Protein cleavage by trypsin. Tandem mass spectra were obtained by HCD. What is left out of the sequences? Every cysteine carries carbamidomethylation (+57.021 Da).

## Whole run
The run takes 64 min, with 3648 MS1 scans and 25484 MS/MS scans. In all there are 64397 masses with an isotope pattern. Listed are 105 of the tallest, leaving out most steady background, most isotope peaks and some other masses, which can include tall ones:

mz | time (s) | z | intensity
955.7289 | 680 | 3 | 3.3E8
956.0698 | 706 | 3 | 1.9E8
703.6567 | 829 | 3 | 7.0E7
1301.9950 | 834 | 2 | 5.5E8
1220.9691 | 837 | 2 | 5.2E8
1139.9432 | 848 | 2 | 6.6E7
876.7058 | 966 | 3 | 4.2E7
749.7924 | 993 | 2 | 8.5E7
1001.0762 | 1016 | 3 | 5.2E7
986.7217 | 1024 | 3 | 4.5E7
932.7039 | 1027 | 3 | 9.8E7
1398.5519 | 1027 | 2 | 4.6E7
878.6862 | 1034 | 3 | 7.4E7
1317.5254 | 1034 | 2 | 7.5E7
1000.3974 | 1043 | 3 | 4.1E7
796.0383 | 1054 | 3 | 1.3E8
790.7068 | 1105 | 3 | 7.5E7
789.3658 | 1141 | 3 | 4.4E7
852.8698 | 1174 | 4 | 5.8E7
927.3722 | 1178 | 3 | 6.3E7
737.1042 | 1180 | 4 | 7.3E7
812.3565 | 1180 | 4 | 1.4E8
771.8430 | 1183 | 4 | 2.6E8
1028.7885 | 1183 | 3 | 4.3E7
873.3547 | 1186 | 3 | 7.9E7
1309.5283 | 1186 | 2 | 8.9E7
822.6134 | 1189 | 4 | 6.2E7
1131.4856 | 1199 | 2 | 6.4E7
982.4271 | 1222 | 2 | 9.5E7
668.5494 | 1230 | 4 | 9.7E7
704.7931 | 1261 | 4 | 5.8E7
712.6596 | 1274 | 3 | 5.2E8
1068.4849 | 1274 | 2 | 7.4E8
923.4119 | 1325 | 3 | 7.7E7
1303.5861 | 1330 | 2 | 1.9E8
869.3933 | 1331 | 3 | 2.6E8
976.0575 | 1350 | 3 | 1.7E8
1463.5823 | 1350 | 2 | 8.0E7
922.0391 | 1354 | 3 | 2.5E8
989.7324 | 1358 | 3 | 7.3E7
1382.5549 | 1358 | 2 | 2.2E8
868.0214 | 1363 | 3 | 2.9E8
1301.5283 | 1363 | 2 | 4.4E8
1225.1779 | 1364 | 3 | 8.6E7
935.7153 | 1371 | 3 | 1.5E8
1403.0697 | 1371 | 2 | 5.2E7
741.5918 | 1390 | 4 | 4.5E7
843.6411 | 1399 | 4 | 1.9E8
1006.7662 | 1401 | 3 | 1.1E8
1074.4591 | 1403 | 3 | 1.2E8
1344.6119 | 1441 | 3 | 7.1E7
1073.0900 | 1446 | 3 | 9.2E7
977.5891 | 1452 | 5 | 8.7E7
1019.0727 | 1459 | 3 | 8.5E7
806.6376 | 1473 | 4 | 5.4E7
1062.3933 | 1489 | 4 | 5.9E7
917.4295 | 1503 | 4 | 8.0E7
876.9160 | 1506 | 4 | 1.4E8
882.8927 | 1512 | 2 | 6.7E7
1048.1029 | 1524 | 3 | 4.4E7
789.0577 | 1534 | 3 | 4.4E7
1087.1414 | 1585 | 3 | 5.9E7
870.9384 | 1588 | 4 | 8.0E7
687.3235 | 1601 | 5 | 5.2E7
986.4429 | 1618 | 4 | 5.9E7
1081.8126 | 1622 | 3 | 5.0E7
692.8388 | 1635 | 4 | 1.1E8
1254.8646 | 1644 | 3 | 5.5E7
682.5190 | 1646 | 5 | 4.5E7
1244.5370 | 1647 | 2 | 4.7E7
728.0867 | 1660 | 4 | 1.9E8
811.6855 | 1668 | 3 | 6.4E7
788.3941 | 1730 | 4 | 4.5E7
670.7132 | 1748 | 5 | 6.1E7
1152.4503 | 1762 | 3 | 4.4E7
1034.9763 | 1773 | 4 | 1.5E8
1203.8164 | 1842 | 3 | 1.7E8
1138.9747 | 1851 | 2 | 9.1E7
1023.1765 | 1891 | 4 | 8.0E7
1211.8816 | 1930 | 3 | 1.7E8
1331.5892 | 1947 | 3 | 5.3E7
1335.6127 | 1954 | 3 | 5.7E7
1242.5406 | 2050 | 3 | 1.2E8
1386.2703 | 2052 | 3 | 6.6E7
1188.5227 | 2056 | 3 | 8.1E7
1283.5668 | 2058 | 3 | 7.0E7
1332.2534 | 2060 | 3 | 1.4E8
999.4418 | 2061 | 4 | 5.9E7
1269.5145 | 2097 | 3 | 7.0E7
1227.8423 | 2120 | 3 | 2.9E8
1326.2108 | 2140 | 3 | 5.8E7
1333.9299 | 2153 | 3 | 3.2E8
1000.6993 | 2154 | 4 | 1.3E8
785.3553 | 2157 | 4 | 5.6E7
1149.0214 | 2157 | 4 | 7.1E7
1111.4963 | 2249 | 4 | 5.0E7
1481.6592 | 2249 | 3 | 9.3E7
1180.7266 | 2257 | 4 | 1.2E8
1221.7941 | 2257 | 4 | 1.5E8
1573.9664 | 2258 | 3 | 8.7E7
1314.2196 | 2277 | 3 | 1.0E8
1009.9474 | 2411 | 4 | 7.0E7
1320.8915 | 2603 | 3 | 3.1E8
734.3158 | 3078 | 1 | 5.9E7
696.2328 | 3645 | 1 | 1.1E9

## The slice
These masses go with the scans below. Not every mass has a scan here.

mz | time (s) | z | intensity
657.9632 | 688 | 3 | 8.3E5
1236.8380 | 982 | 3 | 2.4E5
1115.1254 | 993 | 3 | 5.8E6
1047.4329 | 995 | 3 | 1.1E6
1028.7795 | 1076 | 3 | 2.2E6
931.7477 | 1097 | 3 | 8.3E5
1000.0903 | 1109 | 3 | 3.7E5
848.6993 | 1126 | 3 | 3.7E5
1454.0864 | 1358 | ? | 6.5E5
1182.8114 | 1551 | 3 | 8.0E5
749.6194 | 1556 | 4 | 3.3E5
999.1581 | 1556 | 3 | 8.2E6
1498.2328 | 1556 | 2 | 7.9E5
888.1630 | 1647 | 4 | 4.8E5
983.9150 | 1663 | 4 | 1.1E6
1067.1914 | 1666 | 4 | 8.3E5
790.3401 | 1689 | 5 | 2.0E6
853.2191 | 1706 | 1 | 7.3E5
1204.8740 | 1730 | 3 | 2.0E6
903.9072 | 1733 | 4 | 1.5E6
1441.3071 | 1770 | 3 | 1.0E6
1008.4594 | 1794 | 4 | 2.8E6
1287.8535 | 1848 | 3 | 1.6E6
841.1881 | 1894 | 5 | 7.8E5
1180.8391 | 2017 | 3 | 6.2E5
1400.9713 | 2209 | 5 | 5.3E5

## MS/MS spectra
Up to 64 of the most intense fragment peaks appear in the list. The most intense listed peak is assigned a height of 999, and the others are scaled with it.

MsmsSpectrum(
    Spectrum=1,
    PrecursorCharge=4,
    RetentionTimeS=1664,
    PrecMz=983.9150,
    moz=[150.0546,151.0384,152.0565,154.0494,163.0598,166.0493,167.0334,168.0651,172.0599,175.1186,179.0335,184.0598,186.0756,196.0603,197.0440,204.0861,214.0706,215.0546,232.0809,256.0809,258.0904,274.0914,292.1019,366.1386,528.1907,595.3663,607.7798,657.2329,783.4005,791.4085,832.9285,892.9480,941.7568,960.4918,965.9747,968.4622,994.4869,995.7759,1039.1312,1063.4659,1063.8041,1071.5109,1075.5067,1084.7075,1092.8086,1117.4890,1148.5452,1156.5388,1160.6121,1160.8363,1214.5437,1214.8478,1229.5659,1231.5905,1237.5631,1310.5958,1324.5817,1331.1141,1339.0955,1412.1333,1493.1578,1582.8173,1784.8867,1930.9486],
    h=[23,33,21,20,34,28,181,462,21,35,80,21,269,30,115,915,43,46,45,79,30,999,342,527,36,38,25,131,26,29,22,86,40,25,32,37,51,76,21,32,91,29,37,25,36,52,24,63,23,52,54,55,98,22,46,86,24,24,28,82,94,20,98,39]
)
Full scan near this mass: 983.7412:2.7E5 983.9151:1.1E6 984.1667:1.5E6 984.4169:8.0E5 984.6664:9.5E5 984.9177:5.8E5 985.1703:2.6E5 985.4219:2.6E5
Candidate: GLN[+2350.8304]HSLSYDVALHR
Confidence: 90%
Alternatives: n/a
Peak identities:
HexNAc-2H2O	168.0651
y1+	175.1186
HexNAc-H2O	186.0756
HexNAc	204.0861
NeuAc-H2O	274.0914
NeuAc	292.1019
HexHexNAc	366.1386
Hex2HexNAc	528.1907
y5+	595.3663
HexHexNAcNeuAc	657.2329
Y0++	791.4085
Y1++	892.9480
y8+	960.4918
Y1+Fuc++	965.9747
Y2++	994.4869
Y3++	1075.5067
Y4++	1156.5388
y10+	1160.6121
Y5++	1237.5631
Y1+	1784.8867
Y1+Fuc+	1930.9486

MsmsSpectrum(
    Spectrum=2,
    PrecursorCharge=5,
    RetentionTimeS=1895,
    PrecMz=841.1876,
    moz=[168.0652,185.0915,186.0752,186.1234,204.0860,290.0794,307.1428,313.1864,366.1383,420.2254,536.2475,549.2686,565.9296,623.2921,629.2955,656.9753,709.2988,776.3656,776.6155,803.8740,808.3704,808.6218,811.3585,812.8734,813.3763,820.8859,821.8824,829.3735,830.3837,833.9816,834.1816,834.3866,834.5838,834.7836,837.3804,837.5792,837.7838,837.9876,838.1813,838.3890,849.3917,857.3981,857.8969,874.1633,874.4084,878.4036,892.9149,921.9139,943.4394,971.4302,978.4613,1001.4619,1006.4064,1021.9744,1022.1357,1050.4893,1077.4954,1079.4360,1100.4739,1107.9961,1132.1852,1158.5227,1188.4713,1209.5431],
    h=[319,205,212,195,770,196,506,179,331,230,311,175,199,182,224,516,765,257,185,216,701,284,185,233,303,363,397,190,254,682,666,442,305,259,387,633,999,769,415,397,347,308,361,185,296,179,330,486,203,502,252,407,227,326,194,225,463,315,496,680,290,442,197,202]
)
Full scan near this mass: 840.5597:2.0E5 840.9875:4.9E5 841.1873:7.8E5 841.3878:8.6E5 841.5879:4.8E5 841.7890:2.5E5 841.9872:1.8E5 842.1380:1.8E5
Candidate: EEGKQQEKPEGAETTAATTN[+0.9840]GSLSDPSKEVEYVCELCK selected as M+1
Confidence: 90%
Alternatives: n/a
Peak identities:
int PS	185.0915
int GK	186.1234
int CE	290.0794
y2+	307.1428
int PSK	313.1864
y3+	420.2254
y4+	549.2686
b18+++	629.2955
y5+	709.2988
y6+	808.3704
b7-H2O+	811.3585
b15-H2O++	812.8734
b15-H2O++ 13C	813.3763
y13++	820.8859
b15++	821.8824
b7+	829.3735
b7+ 13C	830.3837
precursor-H2O^5	837.3804
precursor-NH3^5	837.5792
precursor-NH3^5 13C	837.7838
precursor-NH3^5 13C2	837.9876
precursor-NH3^5 13C3	838.1813
b16++	857.3981
b16++ 13C	857.8969
y14++	878.4036
b17++	892.9149
y15++	921.9139
b18++	943.4394
y7+	971.4302
y16++	978.4613
b29+++	1001.4619
y17++	1021.9744
y18++	1050.4893
b31+++	1077.4954
y8+	1100.4739
y19++	1107.9961
y20++	1158.5227

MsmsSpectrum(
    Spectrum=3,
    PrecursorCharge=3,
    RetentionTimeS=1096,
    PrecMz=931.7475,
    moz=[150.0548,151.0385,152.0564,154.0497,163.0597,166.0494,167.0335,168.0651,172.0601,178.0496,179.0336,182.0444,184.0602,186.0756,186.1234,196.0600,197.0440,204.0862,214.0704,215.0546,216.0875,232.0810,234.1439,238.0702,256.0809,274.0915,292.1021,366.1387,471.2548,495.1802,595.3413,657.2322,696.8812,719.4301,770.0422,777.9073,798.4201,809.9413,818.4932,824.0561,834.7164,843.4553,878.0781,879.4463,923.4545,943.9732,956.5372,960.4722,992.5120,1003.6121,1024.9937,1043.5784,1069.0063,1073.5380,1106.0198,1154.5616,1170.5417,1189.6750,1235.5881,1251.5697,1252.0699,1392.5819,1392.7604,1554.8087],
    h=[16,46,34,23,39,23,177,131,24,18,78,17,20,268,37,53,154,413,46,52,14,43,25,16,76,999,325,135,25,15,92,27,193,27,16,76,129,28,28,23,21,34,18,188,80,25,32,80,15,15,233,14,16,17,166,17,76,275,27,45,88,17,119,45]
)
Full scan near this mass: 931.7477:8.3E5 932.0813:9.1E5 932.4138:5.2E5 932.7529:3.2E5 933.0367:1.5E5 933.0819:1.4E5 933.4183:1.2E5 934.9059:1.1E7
Candidate: GEGKVATTVISK and O-linked sugar of composition HexNAc2Hex2NeuAc3 (+1603.551 Da), position not fixed by the fragments
Confidence: 90%
Alternatives: n/a
Peak identities:
HexNAc-2H2O	168.0651
HexNAc-H2O	186.0756
int GK	186.1234
HexNAc	204.0862
y2+	234.1439
NeuAc-H2O	274.0915
NeuAc	292.1021
HexHexNAc	366.1387
b5+	471.2548
Y0++	595.3413
HexHexNAcNeuAc	657.2322
Y1++	696.8812
y7+	719.4301
y8+	818.4932
b9+	843.4553
b10+	956.5372
y10+	1003.6121
b11+	1043.5784
Y0+	1189.6750
Y1+	1392.7604

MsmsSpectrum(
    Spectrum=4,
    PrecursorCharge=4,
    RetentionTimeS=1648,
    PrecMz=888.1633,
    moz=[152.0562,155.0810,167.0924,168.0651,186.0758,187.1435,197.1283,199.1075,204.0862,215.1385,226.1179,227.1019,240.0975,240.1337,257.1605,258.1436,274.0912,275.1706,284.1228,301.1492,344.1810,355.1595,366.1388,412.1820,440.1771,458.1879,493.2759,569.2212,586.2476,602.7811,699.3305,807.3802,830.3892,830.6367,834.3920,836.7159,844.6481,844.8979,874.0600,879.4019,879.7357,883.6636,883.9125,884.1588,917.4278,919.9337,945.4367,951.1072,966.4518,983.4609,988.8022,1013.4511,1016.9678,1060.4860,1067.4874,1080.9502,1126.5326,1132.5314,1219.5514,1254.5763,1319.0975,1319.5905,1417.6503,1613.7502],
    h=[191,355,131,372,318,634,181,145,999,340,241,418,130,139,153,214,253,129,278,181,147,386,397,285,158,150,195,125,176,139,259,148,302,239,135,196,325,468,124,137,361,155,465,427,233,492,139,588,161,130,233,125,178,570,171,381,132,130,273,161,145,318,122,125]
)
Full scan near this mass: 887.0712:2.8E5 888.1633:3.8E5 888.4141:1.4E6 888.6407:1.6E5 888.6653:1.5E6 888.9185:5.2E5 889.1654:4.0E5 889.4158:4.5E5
Candidate: SSGPEQITLEASSTEGHPGAPSPQHTDQTEAFQK
Confidence: 90%
Alternatives: n/a
Peak identities:
int PGA	226.1179
y2-H2O+	257.1605
y2-NH3+	258.1436
y2+	275.1706
int GPE	284.1228
int TLE	344.1810
int PEQ	355.1595
int GPEQ	412.1820
b5-H2O+	440.1771
b5+	458.1879
y4+	493.2759
b6-NH3+	569.2212
b6+	586.2476
y10++	602.7811
b7+	699.3305
y14++	807.3802
y31++++	830.3892
y31++++ 13C	830.6367
y7-NH3+	834.3920
y24+++	836.7159
y32++++	844.6481
y32++++ 13C	844.8979
y25+++	879.7357
precursor-H2O++++	883.6636
precursor-NH3++++	883.9125
precursor-NH3++++ 13C	884.1588
y26+++	917.4278
y17++	919.9337
y27+++	951.1072
y8+	966.4518
y28+++	988.8022
y19++	1016.9678
y9+	1067.4874
y24++	1254.5763
y25++	1319.0975
y25++ 13C	1319.5905
y27-NH3++	1417.6503
y14+	1613.7502

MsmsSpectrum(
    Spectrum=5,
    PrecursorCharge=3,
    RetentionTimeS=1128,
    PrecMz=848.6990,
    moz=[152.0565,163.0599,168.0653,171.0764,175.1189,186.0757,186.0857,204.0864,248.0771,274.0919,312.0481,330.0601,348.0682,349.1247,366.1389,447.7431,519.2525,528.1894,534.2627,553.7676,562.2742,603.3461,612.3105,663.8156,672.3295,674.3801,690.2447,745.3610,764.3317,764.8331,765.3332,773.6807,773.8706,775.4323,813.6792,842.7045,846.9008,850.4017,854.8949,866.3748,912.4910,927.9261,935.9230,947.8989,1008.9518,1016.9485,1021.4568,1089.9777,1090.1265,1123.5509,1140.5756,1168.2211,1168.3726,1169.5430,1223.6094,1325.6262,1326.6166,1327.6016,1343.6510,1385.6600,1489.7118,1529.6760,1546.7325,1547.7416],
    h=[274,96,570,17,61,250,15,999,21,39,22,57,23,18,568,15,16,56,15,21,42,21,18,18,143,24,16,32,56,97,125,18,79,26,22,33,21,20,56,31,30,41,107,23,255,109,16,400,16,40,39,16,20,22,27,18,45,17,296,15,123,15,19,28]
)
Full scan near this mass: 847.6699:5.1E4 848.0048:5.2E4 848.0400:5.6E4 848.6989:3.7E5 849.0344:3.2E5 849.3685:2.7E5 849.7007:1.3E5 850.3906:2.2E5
Candidate: NN[+1403.5073]HTASILDR
Confidence: 90%
Alternatives: n/a
Peak identities:
HexNAc-2H2O	168.0653
y1+	175.1189
HexNAc-H2O	186.0757
HexNAc	204.0864
b3-NH3+	349.1247
HexHexNAc	366.1389
y8-H2O++	447.7431
Hex2HexNAc	528.1894
y5+	603.3461
Y1++	672.3295
y6+	674.3801
Y1+Fuc++	745.3610
Y2++	773.8706
y7+	775.4323
Y2+Fuc++	846.9008
Y3++	854.8949
y8+	912.4910
Y4++	935.9230
Y5++	1016.9485
Y0+	1140.5756
Y1+	1343.6510
Y1+Fuc+	1489.7118
Y2+	1546.7325
Y2+ 13C	1547.7416

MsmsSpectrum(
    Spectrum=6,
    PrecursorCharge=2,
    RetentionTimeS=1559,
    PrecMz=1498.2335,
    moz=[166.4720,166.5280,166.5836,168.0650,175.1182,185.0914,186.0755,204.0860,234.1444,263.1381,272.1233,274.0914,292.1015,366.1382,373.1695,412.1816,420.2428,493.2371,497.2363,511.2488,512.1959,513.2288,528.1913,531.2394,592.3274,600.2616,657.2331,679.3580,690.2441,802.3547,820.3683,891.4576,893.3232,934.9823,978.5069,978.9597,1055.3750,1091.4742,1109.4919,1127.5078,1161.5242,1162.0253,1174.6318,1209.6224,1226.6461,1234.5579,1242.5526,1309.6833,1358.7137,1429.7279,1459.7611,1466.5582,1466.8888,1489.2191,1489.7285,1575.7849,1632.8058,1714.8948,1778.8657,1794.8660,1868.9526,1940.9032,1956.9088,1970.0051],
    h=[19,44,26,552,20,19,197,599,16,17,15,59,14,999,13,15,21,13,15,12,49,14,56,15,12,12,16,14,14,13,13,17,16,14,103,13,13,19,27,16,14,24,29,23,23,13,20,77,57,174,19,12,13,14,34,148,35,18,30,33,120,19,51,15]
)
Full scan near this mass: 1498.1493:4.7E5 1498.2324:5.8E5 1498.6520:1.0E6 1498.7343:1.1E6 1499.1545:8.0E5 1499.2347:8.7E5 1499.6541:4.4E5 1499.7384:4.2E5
Candidate: TSTTSASTTSTTPGPGTTPSPVPTTSTASVSK
Confidence: 90%
Alternatives: n/a
Peak identities:
y2+	234.1444
b3-H2O+	272.1233
b4-H2O+	373.1695
y4+	420.2428
b6-H2O+	531.2394
y6+	592.3274
y7+	679.3580
b9-H2O+	820.3683
y20++	934.9823
y10+	978.5069
b12-H2O+	1109.4919
b12+	1127.5078
y12+	1174.6318
y14+	1358.7137
y15+	1459.7611
precursor-H2O++	1489.2191
precursor-NH3++	1489.7285
y18+	1714.8948
y20+	1868.9526
y21+	1970.0051

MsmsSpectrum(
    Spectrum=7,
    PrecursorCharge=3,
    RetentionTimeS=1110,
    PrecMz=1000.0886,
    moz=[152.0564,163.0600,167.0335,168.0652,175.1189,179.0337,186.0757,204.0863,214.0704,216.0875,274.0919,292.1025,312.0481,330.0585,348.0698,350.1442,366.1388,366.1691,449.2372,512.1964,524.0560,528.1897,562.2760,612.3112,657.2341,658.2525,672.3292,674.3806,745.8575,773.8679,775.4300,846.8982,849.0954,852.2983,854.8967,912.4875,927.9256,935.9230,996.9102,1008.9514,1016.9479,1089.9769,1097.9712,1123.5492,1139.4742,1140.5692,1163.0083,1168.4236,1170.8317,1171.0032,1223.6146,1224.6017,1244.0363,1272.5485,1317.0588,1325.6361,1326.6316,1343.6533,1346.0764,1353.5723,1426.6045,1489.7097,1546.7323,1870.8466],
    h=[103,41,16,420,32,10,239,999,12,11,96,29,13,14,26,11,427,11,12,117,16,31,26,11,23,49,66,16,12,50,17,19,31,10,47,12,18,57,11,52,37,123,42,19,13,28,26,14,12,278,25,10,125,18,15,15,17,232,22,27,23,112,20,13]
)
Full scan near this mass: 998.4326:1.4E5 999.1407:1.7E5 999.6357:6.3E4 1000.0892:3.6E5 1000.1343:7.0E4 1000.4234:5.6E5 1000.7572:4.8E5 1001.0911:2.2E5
Candidate: NN[+1856.6556]HTASILDR selected as M+1
Confidence: 90%
Alternatives: n/a
Peak identities:
HexNAc-2H2O	168.0652
y1+	175.1189
HexNAc-H2O	186.0757
HexNAc	204.0863
NeuAc-H2O	274.0919
NeuAc	292.1025
HexHexNAc	366.1388
HexHexNAcFuc	512.1964
Hex2HexNAc	528.1897
HexHexNAcNeuAc	657.2341
Y1++	672.3292
y6+	674.3806
Y2++	773.8679
y7+	775.4300
Y2+Fuc++	846.8982
Y3++	854.8967
y8+	912.4875
Y4++	935.9230
Y5++	1016.9479
Y0+	1140.5692
Y1+	1343.6533
Y1+Fuc+	1489.7097
Y2+	1546.7323
Y4+	1870.8466

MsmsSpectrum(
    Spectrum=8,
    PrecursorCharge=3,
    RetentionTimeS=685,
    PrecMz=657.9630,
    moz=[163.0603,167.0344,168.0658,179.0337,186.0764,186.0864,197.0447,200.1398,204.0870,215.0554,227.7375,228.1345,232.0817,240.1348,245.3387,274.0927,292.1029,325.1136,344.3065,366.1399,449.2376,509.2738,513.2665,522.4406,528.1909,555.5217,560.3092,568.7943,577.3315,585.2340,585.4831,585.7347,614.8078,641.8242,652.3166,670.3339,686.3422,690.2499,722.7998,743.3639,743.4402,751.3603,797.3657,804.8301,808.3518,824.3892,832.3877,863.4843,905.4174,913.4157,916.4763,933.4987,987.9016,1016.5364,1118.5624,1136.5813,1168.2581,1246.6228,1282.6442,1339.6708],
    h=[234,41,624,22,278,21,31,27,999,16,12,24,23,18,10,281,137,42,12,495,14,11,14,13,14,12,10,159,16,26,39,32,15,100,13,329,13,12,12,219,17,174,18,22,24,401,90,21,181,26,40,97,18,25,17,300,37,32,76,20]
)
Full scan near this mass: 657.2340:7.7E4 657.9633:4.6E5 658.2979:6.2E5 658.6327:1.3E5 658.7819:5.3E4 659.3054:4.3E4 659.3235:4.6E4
Candidate: NLEKNSTK carrying about 1038 Da of N-glycan of unsettled composition
Confidence: 90%
Alternatives: n/a
Peak identities:
HexNAc-2H2O	168.0658
HexNAc-H2O	186.0764
a2+	200.1398
HexNAc	204.0870
b2+	228.1345
HexHexNAc	366.1399
y4+	449.2376
Hex2HexNAc	528.1909
y5-NH3+	560.3092
Y1++	568.7943
y5+	577.3315
Y1+Fuc++	641.8242
Y2++	670.3339
b6+	686.3422
Y2+Fuc++	743.3639
Y3++	751.3603
Y4++	832.3877
Y5++	913.4157
Y0+	933.4987
Y1+	1136.5813
Y1+Fuc+	1282.6442
Y2+	1339.6708

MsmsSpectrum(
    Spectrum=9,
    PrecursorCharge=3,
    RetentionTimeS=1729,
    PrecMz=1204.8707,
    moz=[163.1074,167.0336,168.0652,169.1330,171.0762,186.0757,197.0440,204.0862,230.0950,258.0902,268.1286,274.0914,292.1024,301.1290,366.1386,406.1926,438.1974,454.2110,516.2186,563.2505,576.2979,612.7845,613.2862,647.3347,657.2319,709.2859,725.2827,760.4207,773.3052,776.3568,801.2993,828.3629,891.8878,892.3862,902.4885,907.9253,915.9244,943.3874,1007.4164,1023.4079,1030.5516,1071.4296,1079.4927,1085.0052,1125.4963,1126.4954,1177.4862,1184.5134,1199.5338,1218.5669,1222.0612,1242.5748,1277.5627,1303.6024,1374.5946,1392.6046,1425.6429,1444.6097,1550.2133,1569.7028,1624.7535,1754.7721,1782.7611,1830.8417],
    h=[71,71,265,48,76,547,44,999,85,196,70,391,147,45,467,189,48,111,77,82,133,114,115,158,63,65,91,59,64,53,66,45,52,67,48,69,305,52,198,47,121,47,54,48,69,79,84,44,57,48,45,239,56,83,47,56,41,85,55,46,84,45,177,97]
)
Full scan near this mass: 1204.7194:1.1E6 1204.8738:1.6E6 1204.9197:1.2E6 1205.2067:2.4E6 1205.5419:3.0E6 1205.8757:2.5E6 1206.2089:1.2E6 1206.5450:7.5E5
Candidate: no peptide assigned

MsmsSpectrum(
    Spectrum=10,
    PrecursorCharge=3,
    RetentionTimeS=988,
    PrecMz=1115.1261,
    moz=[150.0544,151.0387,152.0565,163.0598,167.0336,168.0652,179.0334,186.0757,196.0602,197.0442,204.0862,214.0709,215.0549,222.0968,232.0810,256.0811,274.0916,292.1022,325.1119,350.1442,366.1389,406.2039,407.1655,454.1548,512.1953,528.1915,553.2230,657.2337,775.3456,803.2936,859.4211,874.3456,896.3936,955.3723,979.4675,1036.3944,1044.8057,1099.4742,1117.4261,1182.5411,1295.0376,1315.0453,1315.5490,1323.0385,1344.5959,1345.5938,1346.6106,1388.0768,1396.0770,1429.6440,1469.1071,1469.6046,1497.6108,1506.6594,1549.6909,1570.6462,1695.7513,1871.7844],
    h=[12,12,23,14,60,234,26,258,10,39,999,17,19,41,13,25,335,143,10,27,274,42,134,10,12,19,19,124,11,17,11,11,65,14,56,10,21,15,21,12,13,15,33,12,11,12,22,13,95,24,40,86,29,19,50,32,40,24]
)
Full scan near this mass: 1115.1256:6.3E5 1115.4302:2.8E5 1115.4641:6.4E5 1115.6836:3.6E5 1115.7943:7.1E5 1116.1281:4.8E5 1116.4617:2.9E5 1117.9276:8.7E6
Candidate: no peptide assigned

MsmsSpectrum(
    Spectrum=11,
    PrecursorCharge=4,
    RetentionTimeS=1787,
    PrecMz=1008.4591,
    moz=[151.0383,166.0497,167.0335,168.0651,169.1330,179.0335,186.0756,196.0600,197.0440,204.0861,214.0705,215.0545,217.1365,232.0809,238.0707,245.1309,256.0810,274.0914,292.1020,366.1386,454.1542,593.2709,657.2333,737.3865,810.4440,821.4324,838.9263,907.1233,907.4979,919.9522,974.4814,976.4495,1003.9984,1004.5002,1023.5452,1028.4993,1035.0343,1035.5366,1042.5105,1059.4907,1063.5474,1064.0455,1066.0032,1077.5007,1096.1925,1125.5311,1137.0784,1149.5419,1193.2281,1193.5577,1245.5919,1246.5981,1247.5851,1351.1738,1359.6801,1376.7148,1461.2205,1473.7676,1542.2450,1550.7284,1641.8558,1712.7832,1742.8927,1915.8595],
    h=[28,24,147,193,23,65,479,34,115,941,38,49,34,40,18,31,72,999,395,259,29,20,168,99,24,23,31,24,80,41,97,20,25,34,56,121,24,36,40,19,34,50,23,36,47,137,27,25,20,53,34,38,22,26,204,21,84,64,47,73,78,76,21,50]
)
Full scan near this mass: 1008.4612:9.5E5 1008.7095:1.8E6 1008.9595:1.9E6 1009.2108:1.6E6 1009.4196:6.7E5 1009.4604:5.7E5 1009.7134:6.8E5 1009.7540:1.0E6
Candidate: unassigned

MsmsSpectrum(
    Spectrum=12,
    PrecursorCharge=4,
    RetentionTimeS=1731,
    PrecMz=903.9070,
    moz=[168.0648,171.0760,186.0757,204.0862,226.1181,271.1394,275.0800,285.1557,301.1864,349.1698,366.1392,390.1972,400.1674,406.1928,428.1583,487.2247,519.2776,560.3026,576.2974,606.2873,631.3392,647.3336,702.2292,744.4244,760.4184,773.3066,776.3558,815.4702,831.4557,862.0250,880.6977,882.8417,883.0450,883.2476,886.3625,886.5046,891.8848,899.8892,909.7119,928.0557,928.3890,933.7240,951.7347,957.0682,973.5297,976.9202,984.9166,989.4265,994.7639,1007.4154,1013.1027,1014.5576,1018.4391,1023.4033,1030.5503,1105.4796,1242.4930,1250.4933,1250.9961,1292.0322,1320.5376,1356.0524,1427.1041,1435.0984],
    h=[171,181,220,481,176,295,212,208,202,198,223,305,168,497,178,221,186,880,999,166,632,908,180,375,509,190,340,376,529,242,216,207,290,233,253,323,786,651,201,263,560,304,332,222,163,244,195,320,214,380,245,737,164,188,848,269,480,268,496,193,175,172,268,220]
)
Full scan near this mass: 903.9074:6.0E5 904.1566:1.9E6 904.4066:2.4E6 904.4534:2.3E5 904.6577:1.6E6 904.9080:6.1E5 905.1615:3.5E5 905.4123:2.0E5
Candidate: unknown

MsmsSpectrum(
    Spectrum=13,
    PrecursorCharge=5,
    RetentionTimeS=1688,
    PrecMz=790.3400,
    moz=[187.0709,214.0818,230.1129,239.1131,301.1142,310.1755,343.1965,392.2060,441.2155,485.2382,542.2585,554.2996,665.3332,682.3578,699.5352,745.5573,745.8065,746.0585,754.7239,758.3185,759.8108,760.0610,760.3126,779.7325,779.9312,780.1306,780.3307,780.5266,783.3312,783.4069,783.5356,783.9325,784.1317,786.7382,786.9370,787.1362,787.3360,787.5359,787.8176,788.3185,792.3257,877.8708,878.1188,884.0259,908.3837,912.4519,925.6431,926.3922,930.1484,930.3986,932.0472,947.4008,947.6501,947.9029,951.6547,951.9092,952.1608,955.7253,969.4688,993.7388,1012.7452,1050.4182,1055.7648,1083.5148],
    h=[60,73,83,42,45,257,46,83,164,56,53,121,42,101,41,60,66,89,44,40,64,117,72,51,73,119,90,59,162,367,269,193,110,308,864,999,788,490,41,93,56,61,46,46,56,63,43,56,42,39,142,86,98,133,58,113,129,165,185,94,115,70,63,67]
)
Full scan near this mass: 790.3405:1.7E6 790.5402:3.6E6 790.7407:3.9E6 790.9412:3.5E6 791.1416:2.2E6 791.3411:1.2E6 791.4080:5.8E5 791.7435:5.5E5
Candidate: GSSSCNVRPACTDKDYFYTHTACDANGETQLMYK
Confidence: 90%
Alternatives: n/a
Peak identities:
b3-H2O+	214.0818
b4-H2O+	301.1142
y2+	310.1755
int TQL	343.1965
y6++	392.2060
y3+	441.2155
y8++	485.2382
y9++	542.2585
y4+	554.2996
y5-NH3+	665.3332
y5+	682.3578
y6+	783.4069
precursor-H2O^5	786.7382
precursor-NH3^5	786.9370
precursor-NH3^5 13C	787.1362
precursor-NH3^5 13C2	787.3360
precursor-NH3^5 13C3	787.5359
y7+	912.4519
b24+++	932.0472
b25+++	955.7253
y8+	969.4688
b26+++	993.7388
b27+++	1012.7452
b28+++	1055.7648
y9+	1083.5148

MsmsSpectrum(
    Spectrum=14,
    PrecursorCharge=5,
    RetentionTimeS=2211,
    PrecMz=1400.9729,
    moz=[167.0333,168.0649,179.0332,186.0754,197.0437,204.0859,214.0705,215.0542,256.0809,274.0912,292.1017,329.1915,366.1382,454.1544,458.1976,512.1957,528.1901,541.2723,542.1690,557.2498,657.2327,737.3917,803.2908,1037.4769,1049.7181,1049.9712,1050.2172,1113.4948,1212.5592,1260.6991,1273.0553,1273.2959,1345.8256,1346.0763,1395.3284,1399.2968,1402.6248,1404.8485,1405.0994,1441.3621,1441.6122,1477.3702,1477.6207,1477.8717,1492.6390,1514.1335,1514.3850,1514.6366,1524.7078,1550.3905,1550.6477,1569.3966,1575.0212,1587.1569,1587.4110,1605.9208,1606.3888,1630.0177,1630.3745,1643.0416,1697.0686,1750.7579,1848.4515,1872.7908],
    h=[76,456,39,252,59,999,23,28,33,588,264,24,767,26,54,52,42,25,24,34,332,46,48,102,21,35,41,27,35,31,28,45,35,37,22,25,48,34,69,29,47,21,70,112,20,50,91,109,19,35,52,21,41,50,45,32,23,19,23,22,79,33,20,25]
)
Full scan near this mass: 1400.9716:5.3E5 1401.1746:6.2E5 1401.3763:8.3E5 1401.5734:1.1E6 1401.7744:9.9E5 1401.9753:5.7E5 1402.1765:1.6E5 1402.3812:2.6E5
Candidate: not identified

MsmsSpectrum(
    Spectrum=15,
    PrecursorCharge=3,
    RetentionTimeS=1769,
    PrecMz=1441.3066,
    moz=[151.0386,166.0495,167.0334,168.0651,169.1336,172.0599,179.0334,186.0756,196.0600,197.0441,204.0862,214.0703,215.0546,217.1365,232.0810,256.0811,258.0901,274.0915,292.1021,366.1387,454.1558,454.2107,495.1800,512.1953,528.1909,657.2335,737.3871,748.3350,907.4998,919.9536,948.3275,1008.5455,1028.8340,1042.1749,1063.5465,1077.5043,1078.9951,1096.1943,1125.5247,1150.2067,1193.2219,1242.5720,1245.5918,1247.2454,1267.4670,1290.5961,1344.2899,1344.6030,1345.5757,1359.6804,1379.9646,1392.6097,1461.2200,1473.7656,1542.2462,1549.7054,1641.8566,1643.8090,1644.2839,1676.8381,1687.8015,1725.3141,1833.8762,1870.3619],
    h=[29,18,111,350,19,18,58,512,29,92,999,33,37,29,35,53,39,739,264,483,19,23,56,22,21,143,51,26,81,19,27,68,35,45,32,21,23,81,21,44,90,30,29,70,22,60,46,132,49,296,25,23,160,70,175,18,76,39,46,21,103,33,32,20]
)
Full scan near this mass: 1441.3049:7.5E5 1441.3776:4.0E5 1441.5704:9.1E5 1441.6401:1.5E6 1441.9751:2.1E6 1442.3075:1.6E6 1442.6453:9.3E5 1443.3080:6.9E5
Candidate: unknown

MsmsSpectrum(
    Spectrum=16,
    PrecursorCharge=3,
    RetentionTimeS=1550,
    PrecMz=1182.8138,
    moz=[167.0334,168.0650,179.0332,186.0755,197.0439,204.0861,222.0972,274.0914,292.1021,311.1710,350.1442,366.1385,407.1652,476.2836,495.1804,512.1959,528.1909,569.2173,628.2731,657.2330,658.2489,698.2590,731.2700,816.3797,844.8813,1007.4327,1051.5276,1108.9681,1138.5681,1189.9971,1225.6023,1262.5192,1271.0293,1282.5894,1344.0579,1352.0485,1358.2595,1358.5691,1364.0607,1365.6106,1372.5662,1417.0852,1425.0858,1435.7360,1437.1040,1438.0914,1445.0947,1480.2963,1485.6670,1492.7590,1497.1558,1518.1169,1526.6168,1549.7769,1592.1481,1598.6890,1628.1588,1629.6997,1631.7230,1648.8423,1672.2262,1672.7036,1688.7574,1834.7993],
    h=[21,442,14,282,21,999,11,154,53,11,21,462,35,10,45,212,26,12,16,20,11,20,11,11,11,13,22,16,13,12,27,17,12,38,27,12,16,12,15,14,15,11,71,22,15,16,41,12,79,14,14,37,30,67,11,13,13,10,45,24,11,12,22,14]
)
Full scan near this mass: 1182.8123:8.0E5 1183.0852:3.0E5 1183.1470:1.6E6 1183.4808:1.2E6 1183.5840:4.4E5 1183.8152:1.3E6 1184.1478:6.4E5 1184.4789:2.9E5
Candidate: CAPVN[+2262.8143]ISCYAK selected as M+1
Confidence: 90%
Alternatives: n/a
Peak identities:
HexNAc-2H2O	168.0650
HexNAc-H2O	186.0755
HexNAc	204.0861
NeuAc-H2O	274.0914
NeuAc	292.1021
int PVN	311.1710
HexHexNAc	366.1385
HexHexNAcFuc	512.1959
Hex2HexNAc	528.1909
y5+	628.2731
HexHexNAcNeuAc	657.2330
Y1+Fuc++	816.3797
Y2++	844.8813
y9+	1051.5276
Y0+	1282.5894
Y1+	1485.6670
Y1+Fuc+	1631.7230
Y2+	1688.7574
Y2+Fuc+	1834.7993

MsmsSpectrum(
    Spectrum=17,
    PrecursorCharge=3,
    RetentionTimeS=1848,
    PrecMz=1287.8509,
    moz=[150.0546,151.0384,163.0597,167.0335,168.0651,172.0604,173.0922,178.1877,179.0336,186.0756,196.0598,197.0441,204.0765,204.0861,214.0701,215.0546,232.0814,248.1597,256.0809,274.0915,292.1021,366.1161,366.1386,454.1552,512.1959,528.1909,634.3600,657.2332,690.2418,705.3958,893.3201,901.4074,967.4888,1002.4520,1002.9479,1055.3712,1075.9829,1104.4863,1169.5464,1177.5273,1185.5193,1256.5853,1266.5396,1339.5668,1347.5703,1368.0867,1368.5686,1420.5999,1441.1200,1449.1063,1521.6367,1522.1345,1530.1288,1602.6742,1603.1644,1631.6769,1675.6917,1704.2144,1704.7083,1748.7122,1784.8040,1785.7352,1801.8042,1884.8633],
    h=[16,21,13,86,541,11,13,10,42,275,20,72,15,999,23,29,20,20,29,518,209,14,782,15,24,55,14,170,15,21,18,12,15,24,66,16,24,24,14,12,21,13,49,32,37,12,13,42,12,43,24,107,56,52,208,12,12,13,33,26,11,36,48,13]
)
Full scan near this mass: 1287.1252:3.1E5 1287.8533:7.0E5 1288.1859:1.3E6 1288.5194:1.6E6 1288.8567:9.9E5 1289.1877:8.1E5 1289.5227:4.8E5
Candidate: TAVN[+2059.7349]CSSDFDACLITK
Confidence: 90%
Alternatives: n/a
Peak identities:
HexNAc-2H2O	168.0651
b2+	173.0922
HexNAc-H2O	186.0756
HexNAc	204.0861
y2+	248.1597
NeuAc-H2O	274.0915
NeuAc	292.1021
HexHexNAc	366.1386
HexHexNAcFuc	512.1959
Hex2HexNAc	528.1909
y5+	634.3600
HexHexNAcNeuAc	657.2332
y6+	705.3958
Y0++	901.4074
y8+	967.4888
Y1++	1002.9479
Y1+Fuc++	1075.9829
Y2++	1104.4863
y10+	1169.5464
Y2+Fuc++	1177.5273
Y3++	1185.5193
y11+	1256.5853
Y4++	1266.5396
Y5++	1347.5703
Y0+	1801.8042

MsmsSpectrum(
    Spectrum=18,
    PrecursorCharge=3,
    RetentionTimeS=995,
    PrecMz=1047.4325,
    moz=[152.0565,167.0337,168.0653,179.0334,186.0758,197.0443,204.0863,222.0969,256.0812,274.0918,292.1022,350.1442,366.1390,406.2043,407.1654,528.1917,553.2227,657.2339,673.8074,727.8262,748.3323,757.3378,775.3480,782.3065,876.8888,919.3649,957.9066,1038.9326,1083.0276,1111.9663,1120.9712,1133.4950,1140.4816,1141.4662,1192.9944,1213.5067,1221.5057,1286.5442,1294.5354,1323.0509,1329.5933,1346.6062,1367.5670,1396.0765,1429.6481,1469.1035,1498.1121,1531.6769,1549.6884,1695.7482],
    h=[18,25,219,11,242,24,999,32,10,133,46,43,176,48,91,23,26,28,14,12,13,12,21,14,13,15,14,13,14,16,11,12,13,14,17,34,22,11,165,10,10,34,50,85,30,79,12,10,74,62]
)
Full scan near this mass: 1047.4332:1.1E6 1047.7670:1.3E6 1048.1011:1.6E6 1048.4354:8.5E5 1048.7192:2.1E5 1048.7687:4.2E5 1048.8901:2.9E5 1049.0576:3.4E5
Candidate: NVTLHCTDGSSR plus an N-glycan near 1794 Da; its composition is open
Confidence: 90%
Alternatives: n/a
Peak identities:
HexNAc-2H2O	168.0653
HexNAc-H2O	186.0758
HexNAc	204.0863
HexHexNAc	366.1390
y4+	406.2043
Hex2HexNAc	528.1917
Y0++	673.8074
Y1++	775.3480
y7+	782.3065
Y2++	876.8888
y8+	919.3649
Y3++	957.9066
Y4++	1038.9326
y10+	1133.4950
Y0+	1346.6062
Y1+	1549.6884
Y1+Fuc+	1695.7482

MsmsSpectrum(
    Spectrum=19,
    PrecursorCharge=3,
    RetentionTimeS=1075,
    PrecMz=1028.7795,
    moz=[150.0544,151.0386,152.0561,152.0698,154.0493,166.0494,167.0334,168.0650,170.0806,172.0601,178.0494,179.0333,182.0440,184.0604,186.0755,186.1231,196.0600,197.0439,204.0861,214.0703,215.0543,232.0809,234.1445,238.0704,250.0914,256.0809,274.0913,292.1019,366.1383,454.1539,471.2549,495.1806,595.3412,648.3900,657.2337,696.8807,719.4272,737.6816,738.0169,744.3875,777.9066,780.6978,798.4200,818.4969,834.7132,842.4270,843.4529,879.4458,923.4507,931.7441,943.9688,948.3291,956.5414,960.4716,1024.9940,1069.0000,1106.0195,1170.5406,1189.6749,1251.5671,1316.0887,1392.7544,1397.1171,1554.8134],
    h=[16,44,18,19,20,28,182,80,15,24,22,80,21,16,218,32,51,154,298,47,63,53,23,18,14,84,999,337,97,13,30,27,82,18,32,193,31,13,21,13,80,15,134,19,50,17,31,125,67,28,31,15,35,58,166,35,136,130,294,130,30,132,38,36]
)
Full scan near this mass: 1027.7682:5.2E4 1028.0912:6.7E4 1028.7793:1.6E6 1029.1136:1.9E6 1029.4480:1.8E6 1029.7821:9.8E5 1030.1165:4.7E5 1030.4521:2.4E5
Candidate: GEGKVATTVISK + O-linked sugar of composition HexNAc2Hex2NeuAc4 (+1894.646 Da) (site open)
Confidence: 90%
Alternatives: n/a
Peak identities:
HexNAc-2H2O	168.0650
HexNAc-H2O	186.0755
int GK	186.1231
HexNAc	204.0861
y2+	234.1445
NeuAc-H2O	274.0913
NeuAc	292.1019
HexHexNAc	366.1383
b5+	471.2549
Y0++	595.3412
y6+	648.3900
HexHexNAcNeuAc	657.2337
Y1++	696.8807
y7+	719.4272
b8+	744.3875
y8+	818.4969
b9+	843.4529
b10+	956.5414
Y0+	1189.6749
Y1+	1392.7544

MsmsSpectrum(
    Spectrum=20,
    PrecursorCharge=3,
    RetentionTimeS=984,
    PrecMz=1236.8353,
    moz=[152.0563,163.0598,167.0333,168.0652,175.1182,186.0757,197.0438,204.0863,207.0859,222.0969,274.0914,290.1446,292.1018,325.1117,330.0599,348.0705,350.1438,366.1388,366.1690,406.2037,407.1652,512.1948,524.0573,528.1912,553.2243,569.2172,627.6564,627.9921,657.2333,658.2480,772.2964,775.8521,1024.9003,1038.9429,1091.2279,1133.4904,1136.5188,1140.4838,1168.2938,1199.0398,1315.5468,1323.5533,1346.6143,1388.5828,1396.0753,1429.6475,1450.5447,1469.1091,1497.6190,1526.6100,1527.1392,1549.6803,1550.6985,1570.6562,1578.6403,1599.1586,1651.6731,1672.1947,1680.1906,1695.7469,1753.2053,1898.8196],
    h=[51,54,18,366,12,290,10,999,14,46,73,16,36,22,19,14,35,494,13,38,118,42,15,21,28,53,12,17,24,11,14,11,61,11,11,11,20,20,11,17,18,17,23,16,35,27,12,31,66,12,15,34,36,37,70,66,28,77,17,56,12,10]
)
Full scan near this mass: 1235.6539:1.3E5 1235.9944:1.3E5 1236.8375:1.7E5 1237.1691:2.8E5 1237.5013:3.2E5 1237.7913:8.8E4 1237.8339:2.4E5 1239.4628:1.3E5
Candidate: NVTLHCTDGSSR carrying about 2362 Da of N-glycan of unsettled composition
Confidence: 90%
Alternatives: n/a
Peak identities:
HexNAc-2H2O	168.0652
y1+	175.1182
HexNAc-H2O	186.0757
HexNAc	204.0863
HexHexNAc	366.1388
y4+	406.2037
HexHexNAcFuc	512.1948
Hex2HexNAc	528.1912
Y4++	1038.9429
y10+	1133.4904
Y0+	1346.6143
Y1+	1549.6803
Y1+Fuc+	1695.7469
Y2+Fuc+	1898.8196

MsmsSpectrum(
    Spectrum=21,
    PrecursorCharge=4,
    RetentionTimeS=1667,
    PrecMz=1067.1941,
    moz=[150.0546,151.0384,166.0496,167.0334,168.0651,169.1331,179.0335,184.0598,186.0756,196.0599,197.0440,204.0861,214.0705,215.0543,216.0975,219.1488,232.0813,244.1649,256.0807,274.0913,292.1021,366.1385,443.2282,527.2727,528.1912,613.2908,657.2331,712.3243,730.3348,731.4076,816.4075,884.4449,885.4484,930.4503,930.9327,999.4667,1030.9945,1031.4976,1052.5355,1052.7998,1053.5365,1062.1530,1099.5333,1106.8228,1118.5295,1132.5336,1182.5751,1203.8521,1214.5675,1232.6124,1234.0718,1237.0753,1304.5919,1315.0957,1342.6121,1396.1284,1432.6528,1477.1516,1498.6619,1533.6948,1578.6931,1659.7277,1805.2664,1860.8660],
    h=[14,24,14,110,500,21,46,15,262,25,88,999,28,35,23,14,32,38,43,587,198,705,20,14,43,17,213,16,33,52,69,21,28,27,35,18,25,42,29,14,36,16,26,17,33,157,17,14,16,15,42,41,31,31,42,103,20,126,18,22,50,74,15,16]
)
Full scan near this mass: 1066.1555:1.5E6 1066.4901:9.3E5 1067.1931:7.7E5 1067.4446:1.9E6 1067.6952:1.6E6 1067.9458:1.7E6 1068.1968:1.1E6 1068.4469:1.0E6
Candidate: FVQGN[+2204.7724]STEVACHPGYGLPK
Confidence: 90%
Alternatives: n/a
Peak identities:
HexNAc-2H2O	168.0651
HexNAc-H2O	186.0756
HexNAc	204.0861
a2+	219.1488
y2+	244.1649
NeuAc-H2O	274.0913
NeuAc	292.1021
HexHexNAc	366.1385
y12+++	443.2282
Hex2HexNAc	528.1912
HexHexNAcNeuAc	657.2331
y7+	731.4076
Y0++	1030.9945
Y0++ 13C	1031.4976
y10+	1099.5333
Y1++	1132.5336
Y2++	1234.0718
Y3++	1315.0957
Y4++	1396.1284
Y5++	1477.1516

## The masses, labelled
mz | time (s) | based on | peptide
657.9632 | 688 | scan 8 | NLEKNSTK with an N-glycan of about 1038 Da, composition not settled
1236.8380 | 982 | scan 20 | NVTLHCTDGSSR carrying about 2362 Da of N-glycan of unsettled composition
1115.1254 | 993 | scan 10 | no label
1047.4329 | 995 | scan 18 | NVTLHCTDGSSR, glycosylated (about 1794 Da of glycan, composition uncertain)
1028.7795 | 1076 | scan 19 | GEGKVATTVISK with O-linked sugar of composition HexNAc2Hex2NeuAc4 (+1894.646 Da); the site is not settled
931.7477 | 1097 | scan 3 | GEGKVATTVISK + O-linked sugar of composition HexNAc2Hex2NeuAc3 (+1603.551 Da) (site open)
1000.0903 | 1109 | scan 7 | NN[+1856.6556]HTASILDR selected as M+1
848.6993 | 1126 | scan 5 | NN[+1403.5073]HTASILDR
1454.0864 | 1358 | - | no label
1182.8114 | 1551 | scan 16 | CAPVN[+2262.8143]ISCYAK selected as M+1
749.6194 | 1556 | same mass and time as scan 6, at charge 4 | TSTTSASTTSTTPGPGTTPSPVPTTSTASVSK
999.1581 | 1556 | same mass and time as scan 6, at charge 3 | TSTTSASTTSTTPGPGTTPSPVPTTSTASVSK
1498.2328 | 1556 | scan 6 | TSTTSASTTSTTPGPGTTPSPVPTTSTASVSK
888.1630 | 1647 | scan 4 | SSGPEQITLEASSTEGHPGAPSPQHTDQTEAFQK
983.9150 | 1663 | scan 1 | GLN[+2350.8304]HSLSYDVALHR
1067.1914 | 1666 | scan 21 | FVQGN[+2204.7724]STEVACHPGYGLPK
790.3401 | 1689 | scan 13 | GSSSCNVRPACTDKDYFYTHTACDANGETQLMYK
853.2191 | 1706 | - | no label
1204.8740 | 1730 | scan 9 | no label
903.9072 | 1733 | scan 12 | no label
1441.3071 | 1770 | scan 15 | no label
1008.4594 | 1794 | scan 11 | no label
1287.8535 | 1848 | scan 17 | TAVN[+2059.7349]CSSDFDACLITK
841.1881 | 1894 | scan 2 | EEGKQQEKPEGAETTAATTN[+0.9840]GSLSDPSKEVEYVCELCK selected as M+1
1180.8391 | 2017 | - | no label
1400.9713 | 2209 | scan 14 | no label